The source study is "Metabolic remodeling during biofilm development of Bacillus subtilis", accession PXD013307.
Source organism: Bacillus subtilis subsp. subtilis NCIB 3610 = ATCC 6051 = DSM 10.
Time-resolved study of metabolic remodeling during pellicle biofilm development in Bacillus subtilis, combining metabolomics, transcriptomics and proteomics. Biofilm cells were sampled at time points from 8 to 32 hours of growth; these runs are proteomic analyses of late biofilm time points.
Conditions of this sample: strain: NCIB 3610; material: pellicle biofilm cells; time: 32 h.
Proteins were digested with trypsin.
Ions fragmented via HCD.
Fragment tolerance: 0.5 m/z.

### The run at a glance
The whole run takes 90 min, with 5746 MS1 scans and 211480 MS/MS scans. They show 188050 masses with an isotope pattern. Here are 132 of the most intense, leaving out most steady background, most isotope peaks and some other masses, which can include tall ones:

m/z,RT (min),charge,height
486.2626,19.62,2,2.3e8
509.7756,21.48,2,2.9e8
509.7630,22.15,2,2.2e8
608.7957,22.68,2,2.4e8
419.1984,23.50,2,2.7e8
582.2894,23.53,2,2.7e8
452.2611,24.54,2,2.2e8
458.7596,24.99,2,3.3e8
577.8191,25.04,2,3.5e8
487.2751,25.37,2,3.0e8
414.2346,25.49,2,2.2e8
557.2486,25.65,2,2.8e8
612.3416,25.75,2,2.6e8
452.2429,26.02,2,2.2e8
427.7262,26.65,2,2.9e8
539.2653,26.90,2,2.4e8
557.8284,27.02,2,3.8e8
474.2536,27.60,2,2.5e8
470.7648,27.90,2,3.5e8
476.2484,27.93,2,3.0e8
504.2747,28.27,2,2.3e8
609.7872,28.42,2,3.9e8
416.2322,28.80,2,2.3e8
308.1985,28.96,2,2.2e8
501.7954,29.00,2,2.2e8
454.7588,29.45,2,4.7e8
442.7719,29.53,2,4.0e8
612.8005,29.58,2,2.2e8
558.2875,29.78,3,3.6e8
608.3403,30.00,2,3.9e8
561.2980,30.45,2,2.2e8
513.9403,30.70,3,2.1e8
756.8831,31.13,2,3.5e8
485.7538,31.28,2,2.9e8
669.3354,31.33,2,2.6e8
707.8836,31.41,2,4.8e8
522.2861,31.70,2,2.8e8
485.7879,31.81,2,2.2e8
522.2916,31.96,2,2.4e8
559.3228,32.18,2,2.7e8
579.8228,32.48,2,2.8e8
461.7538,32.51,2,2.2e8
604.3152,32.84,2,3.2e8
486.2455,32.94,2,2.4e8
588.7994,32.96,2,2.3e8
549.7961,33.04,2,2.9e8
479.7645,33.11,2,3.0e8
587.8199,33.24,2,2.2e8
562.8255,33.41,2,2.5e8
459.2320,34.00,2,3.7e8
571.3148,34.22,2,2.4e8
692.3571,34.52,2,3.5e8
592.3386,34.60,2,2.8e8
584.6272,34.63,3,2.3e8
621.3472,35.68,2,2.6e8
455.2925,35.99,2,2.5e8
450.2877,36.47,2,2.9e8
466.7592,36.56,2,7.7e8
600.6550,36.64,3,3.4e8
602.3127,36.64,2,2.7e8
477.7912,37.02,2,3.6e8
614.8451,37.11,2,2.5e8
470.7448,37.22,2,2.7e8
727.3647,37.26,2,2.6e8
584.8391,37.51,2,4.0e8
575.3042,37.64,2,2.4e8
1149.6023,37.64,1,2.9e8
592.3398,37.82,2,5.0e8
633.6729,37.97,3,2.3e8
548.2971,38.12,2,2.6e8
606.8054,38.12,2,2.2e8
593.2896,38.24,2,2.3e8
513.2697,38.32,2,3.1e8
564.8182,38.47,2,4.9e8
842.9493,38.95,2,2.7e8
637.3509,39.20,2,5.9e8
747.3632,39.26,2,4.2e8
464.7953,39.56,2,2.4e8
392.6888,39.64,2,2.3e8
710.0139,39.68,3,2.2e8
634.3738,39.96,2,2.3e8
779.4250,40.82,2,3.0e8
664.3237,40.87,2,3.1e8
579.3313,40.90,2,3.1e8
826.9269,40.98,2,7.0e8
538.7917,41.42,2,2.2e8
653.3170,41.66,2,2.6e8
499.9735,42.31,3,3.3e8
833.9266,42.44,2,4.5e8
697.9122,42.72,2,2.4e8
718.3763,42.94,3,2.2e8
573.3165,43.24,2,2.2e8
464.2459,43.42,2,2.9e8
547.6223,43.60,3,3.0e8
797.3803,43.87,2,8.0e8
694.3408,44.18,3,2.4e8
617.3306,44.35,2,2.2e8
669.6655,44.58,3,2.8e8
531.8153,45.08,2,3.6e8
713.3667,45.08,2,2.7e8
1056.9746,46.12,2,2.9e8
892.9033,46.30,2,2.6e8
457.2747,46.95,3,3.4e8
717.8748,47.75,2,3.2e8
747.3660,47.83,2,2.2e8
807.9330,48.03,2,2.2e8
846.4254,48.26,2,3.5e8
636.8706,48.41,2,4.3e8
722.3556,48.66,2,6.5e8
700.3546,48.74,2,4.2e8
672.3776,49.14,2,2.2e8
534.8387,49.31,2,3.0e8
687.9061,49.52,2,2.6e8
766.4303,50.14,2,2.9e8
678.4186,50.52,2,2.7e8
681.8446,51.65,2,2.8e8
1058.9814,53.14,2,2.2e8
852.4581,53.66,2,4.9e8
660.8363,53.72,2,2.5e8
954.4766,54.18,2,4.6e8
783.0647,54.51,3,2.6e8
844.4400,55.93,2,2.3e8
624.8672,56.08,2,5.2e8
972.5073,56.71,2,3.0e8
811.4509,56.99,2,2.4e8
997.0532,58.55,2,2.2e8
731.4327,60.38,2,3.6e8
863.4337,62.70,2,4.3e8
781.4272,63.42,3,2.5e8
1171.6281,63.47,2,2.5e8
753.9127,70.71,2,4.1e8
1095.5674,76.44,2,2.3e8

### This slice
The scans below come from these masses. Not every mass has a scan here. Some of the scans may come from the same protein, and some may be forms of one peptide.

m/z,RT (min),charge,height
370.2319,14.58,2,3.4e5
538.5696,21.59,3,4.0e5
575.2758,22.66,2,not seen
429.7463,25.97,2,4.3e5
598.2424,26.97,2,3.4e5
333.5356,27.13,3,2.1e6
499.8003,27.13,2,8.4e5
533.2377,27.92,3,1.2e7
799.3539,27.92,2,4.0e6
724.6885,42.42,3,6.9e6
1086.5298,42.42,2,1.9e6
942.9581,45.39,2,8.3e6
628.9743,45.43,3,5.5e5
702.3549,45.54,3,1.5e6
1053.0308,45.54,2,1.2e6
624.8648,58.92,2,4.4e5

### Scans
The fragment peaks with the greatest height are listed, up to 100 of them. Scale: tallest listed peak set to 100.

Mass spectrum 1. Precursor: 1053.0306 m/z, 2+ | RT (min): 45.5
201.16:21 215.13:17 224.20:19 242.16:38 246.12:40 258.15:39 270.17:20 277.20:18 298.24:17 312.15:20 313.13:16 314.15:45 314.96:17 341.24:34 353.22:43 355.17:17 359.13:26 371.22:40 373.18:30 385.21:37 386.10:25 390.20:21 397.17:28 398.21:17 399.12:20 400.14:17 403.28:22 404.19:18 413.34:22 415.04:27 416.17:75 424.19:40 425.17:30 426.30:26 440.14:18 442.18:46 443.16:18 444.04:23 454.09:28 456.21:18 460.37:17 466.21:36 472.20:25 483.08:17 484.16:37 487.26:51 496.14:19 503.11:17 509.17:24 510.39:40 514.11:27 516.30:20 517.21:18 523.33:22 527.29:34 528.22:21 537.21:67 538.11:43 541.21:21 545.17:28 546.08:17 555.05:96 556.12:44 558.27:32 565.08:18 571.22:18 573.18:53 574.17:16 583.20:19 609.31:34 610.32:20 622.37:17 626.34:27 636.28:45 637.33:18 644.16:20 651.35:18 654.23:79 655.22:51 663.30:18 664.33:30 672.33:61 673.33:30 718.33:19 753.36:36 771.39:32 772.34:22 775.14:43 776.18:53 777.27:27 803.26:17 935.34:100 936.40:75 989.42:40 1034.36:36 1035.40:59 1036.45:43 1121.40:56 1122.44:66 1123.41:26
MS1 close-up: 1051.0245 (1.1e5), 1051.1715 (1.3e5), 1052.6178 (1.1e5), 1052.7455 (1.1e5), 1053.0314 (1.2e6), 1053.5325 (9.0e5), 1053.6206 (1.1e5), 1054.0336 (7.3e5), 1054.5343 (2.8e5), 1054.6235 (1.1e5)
Call: AEGTTLVVVNSVC[Carbamidomethyl]GC[Carbamidomethyl]AAGLAR
Match confidence: near certain
Matched peaks: y_9 at 935.34, b_7-H2O at 654.23, y_4 at 416.17, y_9 13C at 936.40, b_7 at 672.33, y_11 at 1121.40, b_6 at 573.18, y_5 at 487.26, y_2 at 246.12, b_3 at 258.15, b_8-H2O at 753.36, y_10 at 1034.36, y_6 at 558.27, b_8 at 771.39, b_7 13C at 673.33, a_6 at 545.17, b_4 or y_3 at 359.13, y_6-NH3 at 541.21, y_4-NH3 at 399.12, y_7 at 718.33, b_6 13C at 574.17

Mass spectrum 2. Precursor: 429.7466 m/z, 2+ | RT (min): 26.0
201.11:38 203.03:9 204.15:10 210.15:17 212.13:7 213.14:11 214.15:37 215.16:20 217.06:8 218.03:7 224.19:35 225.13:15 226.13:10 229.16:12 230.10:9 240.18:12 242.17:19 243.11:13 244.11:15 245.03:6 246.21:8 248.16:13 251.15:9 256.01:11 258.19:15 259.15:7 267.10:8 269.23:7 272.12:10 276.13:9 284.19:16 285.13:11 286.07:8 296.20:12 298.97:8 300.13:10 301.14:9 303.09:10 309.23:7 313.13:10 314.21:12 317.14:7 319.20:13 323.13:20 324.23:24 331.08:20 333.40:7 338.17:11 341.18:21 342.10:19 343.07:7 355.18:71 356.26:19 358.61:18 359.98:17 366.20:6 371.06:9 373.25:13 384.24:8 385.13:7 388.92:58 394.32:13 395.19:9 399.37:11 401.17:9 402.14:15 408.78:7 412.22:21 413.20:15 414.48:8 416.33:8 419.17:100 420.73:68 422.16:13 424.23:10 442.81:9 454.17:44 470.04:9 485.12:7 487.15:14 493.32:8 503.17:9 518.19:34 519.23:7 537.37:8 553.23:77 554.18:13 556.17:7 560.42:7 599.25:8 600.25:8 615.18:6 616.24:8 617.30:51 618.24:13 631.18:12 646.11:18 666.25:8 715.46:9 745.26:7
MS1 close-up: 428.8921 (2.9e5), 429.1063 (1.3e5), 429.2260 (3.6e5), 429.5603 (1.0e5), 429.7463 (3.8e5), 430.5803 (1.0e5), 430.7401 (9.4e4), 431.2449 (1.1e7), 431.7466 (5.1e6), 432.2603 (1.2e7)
Call: QLVVPM[Oxidation]R
Match confidence: near certain
Matched peaks: y_3 at 419.17, prec-H2O 2+ at 420.73, y_5 at 617.30, a_2 at 214.15, b_2-H2O at 224.19, y_4 at 518.19, b_3-NH3 at 324.23, b_3 at 341.18, b_3-H2O at 323.13, b_2 at 242.17, y_3-NH3 at 402.14, y_5 13C at 618.24, a_3 at 313.13, y_3-H2O at 401.17, b_5 at 537.37, y_5-NH3 at 600.25, y_5 2+ at 309.23

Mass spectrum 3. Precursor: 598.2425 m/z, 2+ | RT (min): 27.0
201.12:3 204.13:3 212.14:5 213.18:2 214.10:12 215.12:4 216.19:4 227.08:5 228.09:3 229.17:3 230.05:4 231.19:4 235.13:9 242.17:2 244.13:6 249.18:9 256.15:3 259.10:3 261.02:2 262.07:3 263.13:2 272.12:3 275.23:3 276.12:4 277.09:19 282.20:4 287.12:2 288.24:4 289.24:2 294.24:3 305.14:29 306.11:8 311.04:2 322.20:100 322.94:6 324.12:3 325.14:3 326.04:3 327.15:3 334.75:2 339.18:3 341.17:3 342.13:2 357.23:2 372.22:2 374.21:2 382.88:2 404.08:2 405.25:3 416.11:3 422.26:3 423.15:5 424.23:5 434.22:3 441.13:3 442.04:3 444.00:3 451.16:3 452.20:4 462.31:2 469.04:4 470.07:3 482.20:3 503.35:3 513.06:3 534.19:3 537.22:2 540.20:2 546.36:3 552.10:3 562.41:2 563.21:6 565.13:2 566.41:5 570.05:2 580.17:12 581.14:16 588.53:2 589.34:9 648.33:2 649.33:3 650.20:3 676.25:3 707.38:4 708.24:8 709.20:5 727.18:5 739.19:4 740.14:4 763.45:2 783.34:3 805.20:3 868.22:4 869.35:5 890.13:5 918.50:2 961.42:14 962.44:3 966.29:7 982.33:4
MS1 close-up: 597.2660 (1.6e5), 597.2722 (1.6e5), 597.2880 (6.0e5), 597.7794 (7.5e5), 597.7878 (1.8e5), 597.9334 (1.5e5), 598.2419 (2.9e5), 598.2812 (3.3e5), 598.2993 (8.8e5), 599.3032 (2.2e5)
Call: SM[Oxidation]AYEEYMR
Match confidence: very likely
Matched peaks: y_4-NH3 at 581.14, y_7 at 961.42, b_5-H2O or y_4-H2O at 580.17, prec-H2O 2+ at 589.34, b_2 at 235.13, y_7 13C at 962.44

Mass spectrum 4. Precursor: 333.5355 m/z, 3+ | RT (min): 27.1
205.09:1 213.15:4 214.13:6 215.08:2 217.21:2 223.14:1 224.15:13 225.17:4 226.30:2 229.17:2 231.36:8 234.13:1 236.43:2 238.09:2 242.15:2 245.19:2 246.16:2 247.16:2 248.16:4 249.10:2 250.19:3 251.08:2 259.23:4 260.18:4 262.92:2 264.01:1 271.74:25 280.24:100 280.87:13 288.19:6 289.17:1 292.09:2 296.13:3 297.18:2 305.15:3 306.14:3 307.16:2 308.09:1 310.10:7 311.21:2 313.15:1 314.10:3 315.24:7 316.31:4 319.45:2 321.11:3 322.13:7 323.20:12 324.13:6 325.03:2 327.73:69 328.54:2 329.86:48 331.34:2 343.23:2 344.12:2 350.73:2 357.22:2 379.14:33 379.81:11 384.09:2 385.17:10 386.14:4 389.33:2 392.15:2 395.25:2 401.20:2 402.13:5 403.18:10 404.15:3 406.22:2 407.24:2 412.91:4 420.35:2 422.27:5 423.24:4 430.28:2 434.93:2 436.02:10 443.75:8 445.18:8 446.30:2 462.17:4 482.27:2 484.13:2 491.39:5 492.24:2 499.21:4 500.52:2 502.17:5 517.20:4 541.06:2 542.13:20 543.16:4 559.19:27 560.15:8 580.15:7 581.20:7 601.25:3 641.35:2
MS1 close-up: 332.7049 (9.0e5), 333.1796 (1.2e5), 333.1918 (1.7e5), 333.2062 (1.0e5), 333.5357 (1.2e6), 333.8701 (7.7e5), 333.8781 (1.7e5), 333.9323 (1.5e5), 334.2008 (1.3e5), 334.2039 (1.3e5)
Call: QLVVPMRR
Match confidence: near certain
Matched peaks: y_4 2+ at 280.24, prec-H2O 3+ at 327.73, y_5 2+ at 329.86, y_6 2+ at 379.14, y_4 at 559.19, b_2-H2O at 224.15, b_3-H2O at 323.20, y_7 2+ at 436.02, y_3-NH3 at 445.18, y_4 13C at 560.15, y_3 at 462.17, y_3-NH3 13C at 446.30

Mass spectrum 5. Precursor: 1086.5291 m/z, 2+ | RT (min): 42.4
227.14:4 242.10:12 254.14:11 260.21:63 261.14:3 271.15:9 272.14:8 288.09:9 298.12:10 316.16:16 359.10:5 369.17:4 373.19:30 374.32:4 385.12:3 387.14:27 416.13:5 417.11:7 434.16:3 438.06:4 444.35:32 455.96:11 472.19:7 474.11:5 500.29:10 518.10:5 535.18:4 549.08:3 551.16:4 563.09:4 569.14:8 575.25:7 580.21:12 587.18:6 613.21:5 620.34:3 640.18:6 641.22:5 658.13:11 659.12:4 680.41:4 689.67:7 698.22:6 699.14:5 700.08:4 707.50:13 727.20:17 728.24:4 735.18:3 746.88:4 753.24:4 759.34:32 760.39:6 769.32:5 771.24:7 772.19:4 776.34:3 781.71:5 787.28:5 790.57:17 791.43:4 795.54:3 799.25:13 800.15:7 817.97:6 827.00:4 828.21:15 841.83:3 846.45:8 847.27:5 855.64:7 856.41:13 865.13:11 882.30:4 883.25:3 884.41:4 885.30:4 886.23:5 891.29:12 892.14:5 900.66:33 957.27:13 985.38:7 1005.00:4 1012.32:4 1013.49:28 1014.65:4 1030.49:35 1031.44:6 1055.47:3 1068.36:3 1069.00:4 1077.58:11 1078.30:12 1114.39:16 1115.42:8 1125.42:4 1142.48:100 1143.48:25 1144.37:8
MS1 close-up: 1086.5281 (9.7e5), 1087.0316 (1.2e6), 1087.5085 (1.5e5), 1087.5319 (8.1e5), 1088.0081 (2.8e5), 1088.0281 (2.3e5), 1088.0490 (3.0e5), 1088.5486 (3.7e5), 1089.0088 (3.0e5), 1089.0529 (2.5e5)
Call: MREYFTGQEPSSPSMALLK
Match confidence: near certain
Matched peaks: b_9 at 1142.48, y_2 at 260.21, y_10 at 1030.49, b_16 2+ at 900.66, y_7 at 759.34, y_4 at 444.35, y_3 at 373.19, b_8 at 1013.49, b_9 13C at 1143.48, b_5 at 727.20, b_6 at 828.21, b_12 2+ at 707.50, prec-NH3 2+ at 1078.30, y_2-H2O at 242.10, b_4 at 580.21, prec-H2O 2+ at 1077.58, b_2 at 288.09, b_2-NH3 at 271.15, y_8 at 846.45, b_3 at 417.11, y_5 at 575.25, a_8 at 985.38, y_10 13C at 1031.44, y_7 13C at 760.39, y_8 13C at 847.27, b_7 at 885.30, b_9-NH3 at 1125.42, b_8 13C at 1014.65, b_5 13C at 728.24, b_4-NH3 at 563.09, y_3 13C at 374.32

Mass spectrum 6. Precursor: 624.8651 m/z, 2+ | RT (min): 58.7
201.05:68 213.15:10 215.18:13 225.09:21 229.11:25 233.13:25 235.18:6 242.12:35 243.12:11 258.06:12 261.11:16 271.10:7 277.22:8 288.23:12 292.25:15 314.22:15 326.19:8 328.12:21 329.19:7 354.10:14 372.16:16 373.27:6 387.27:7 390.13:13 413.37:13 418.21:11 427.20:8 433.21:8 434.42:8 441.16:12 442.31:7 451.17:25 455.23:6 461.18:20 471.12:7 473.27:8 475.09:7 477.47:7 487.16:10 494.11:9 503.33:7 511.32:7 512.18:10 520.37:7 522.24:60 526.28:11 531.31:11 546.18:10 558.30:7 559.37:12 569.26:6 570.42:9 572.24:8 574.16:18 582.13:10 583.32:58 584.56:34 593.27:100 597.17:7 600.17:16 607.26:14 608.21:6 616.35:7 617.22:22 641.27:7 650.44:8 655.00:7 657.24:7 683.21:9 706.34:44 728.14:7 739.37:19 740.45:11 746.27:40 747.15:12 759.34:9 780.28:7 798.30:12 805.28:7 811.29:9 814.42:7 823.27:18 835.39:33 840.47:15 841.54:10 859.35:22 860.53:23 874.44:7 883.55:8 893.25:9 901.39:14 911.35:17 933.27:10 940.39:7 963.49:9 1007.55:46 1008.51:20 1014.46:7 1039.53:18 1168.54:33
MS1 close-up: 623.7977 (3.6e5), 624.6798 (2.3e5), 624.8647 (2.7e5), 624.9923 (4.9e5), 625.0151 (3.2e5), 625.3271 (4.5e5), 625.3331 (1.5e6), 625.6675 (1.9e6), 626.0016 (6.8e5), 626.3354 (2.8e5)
Call: no peptide assigned

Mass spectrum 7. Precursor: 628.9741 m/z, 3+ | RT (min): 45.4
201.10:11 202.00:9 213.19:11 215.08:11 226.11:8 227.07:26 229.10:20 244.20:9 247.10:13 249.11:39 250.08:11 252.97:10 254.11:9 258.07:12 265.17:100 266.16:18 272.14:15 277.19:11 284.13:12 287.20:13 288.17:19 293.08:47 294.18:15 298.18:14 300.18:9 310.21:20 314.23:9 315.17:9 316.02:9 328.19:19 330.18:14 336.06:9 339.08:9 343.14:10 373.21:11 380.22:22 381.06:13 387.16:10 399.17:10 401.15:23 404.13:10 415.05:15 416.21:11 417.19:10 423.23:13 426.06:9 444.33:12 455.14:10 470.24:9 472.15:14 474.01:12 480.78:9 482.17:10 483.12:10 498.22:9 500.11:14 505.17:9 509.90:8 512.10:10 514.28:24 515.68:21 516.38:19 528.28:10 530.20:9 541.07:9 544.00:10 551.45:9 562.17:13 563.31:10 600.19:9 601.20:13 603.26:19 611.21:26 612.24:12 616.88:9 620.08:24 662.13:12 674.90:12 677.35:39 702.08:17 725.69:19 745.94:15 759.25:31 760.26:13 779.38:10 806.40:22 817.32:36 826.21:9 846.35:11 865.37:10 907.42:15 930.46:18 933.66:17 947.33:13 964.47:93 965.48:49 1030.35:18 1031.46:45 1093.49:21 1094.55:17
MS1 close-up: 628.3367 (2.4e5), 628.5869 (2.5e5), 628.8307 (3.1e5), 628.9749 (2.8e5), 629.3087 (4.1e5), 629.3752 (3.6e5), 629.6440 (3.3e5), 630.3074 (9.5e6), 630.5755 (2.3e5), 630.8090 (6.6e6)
Relative to scan 5, this peptide measures about 287.14 Da lighter. Recurring here: that scan's y_3, y_4, y_7 and y_8. Moved by the same mass: that scan's b_4 to 293.08 (b_2 here).
Call: EYFTGQEPSSPSMALLK
Match confidence: near certain
Matched peaks: a_2 at 265.17, b_2 at 293.08, y_7 at 759.25, y_7 13C at 760.26, y_4 at 444.33, y_8 at 846.35, y_3 at 373.21

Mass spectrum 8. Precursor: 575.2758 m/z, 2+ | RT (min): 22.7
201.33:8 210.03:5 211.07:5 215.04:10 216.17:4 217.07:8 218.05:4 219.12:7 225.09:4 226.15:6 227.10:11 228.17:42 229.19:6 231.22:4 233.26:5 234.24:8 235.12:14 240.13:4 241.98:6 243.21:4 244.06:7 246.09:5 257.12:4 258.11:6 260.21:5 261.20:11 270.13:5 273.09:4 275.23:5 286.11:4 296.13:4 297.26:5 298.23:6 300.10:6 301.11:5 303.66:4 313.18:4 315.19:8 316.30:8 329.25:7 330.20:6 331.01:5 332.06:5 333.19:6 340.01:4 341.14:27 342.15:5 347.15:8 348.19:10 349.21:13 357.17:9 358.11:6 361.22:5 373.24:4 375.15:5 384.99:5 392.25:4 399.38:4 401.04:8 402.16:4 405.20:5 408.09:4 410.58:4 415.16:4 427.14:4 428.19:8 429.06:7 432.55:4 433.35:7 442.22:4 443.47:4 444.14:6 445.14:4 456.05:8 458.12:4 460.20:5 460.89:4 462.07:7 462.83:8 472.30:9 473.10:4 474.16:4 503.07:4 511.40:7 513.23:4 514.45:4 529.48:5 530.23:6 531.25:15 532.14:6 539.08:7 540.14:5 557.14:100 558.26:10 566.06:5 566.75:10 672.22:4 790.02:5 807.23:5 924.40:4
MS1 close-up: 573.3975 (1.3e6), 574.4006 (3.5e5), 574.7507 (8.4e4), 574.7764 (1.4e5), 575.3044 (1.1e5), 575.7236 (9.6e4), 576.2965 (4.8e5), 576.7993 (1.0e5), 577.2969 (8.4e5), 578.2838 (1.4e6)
Call: no reliable match

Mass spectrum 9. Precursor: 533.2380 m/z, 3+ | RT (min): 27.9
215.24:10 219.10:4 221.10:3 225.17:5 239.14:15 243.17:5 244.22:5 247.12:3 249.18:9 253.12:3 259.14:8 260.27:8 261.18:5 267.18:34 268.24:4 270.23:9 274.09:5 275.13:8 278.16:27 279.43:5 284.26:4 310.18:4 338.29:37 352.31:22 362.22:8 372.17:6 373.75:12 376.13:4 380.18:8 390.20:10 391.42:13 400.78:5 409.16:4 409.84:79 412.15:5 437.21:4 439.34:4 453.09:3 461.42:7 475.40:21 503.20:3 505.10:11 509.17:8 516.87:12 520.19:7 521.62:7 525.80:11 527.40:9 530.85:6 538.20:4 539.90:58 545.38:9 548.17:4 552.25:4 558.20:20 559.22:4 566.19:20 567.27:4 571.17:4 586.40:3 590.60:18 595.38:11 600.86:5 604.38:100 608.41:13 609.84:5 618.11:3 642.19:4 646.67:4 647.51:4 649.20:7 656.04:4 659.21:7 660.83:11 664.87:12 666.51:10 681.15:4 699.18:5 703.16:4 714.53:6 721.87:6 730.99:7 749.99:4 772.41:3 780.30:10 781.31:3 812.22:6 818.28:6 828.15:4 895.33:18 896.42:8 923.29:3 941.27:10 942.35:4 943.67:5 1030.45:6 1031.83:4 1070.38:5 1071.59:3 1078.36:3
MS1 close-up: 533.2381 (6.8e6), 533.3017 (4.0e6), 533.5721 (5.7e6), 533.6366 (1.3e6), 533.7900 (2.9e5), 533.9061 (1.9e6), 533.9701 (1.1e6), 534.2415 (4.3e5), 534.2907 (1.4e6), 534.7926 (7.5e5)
Call: HEIEGHDMEEIMK
Match confidence: near certain
Matched peaks: b_10 2+ at 604.38, b_7 2+ at 409.84, b_9 2+ at 539.90, b_2 at 267.18, y_2 at 278.16, b_6 2+ at 352.31, b_8 2+ at 475.40, b_5 at 566.19, y_7 at 895.33, a_2 at 239.14, y_8 2+ at 516.87, b_11 2+ at 660.83, b_10-H2O 2+ at 595.38, y_6 at 780.30, y_11 2+ at 666.51, y_9 2+ at 545.38, prec-H2O 3+ at 527.40, b_4 at 509.17, b_3-H2O at 362.22, b_3 at 380.18, y_7 13C at 896.42, y_4 at 520.19, b_7 at 818.28, y_10 2+ at 609.84, b_5 13C at 567.27, b_9 at 1078.36, y_6 13C at 781.31, y_4-NH3 at 503.20

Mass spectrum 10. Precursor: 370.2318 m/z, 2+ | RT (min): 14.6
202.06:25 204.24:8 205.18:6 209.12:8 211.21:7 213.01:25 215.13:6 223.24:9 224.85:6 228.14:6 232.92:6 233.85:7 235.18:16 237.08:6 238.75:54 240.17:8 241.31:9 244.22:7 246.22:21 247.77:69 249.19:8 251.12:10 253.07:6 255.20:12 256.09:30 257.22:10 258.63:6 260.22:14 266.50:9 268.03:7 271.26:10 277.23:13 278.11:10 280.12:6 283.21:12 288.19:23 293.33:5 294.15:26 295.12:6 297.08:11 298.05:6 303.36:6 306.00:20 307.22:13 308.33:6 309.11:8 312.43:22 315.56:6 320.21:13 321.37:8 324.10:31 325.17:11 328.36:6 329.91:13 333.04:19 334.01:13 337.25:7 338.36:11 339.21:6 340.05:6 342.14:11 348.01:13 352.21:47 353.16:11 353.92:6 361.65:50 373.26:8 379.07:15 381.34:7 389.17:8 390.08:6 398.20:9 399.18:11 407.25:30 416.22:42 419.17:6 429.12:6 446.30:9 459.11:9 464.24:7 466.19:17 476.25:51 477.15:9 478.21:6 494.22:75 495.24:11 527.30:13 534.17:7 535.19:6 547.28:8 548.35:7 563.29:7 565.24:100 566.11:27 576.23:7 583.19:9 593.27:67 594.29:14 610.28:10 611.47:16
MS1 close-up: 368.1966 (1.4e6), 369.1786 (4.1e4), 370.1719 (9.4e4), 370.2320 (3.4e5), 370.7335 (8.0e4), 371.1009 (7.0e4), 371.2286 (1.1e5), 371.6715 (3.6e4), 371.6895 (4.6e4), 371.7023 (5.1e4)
Call: none found

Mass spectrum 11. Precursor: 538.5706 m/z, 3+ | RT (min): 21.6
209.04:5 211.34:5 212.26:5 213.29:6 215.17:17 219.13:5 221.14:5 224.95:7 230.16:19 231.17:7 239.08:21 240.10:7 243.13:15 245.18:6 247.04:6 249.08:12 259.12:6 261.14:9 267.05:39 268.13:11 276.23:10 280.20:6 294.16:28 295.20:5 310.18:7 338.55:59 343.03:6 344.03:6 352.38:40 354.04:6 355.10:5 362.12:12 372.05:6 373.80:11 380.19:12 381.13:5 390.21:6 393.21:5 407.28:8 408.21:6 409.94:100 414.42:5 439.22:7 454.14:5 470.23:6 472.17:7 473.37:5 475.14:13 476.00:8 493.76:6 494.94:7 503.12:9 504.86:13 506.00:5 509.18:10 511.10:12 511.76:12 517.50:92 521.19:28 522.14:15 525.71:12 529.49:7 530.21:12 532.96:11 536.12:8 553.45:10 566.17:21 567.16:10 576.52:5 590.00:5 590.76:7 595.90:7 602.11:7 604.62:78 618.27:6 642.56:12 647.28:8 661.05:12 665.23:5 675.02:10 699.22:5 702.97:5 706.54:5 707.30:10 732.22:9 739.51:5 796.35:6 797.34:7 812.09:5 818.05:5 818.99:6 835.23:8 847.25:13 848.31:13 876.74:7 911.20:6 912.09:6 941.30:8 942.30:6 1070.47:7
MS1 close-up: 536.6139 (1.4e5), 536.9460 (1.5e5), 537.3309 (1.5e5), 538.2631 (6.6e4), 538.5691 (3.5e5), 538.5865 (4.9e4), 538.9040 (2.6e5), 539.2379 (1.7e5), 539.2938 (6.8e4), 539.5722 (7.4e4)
Against scan 9, this peptide measures about 16.00 Da heavier. Shared peaks include scan 9's b_3, b_4, b_5, b_6 2+, b_7 2+, b_8 2+, b_10 2+ and b_11 2+. Shifted by that mass, divided by the ion's charge: that scan's y_2 to 294.16, y_4 to 536.12, y_6 to 796.35, y_9 2+ to 553.45.
Call: HEIEGHDMEEIM[Oxidation]K
Match confidence: near certain
Matched peaks: b_7 2+ at 409.94, b_10 2+ at 604.62, b_6 2+ at 352.38, b_2 at 267.05, y_2 at 294.16, a_2 at 239.08, b_5 at 566.17, b_8 2+ at 475.14, b_2-H2O at 249.08, b_3 at 380.19, b_11 2+ at 661.05, b_3-H2O at 362.12, y_9 2+ at 553.45, b_5 13C at 567.16, b_4 at 509.18, y_4 at 536.12, y_3 at 407.28, y_6 at 796.35

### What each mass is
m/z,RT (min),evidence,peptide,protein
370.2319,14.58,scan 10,unknown,-
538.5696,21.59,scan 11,HEIEGHDMEEIM[Oxidation]K,brxA
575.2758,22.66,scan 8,unknown,-
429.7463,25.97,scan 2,QLVVPM[Oxidation]R,brxA
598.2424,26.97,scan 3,SM[Oxidation]AYEEYMR,brxA
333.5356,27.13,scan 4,QLVVPMRR,brxA
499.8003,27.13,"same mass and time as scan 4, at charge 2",QLVVPMRR,brxA
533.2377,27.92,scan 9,HEIEGHDMEEIMK,brxA
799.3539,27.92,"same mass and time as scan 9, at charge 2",HEIEGHDMEEIMK,brxA
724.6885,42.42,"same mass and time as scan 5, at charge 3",MREYFTGQEPSSPSMALLK,brxA
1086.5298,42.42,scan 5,MREYFTGQEPSSPSMALLK,brxA
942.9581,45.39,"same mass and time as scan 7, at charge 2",EYFTGQEPSSPSMALLK,brxA
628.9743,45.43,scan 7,EYFTGQEPSSPSMALLK,brxA
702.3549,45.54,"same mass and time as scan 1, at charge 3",AEGTTLVVVNSVC[Carbamidomethyl]GC[Carbamidomethyl]AAGLAR,brxA
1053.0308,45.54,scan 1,AEGTTLVVVNSVC[Carbamidomethyl]GC[Carbamidomethyl]AAGLAR,brxA
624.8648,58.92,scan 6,unknown,-

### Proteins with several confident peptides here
- Scans 1, 2, 3, 4, 5, 7, 9 and 11: 7 peptides of Bacilliredoxin BrxA (brxA, P54170). These scans cover residues 2-18, 41-61, 93-111 and 122-134 of its 144 residues.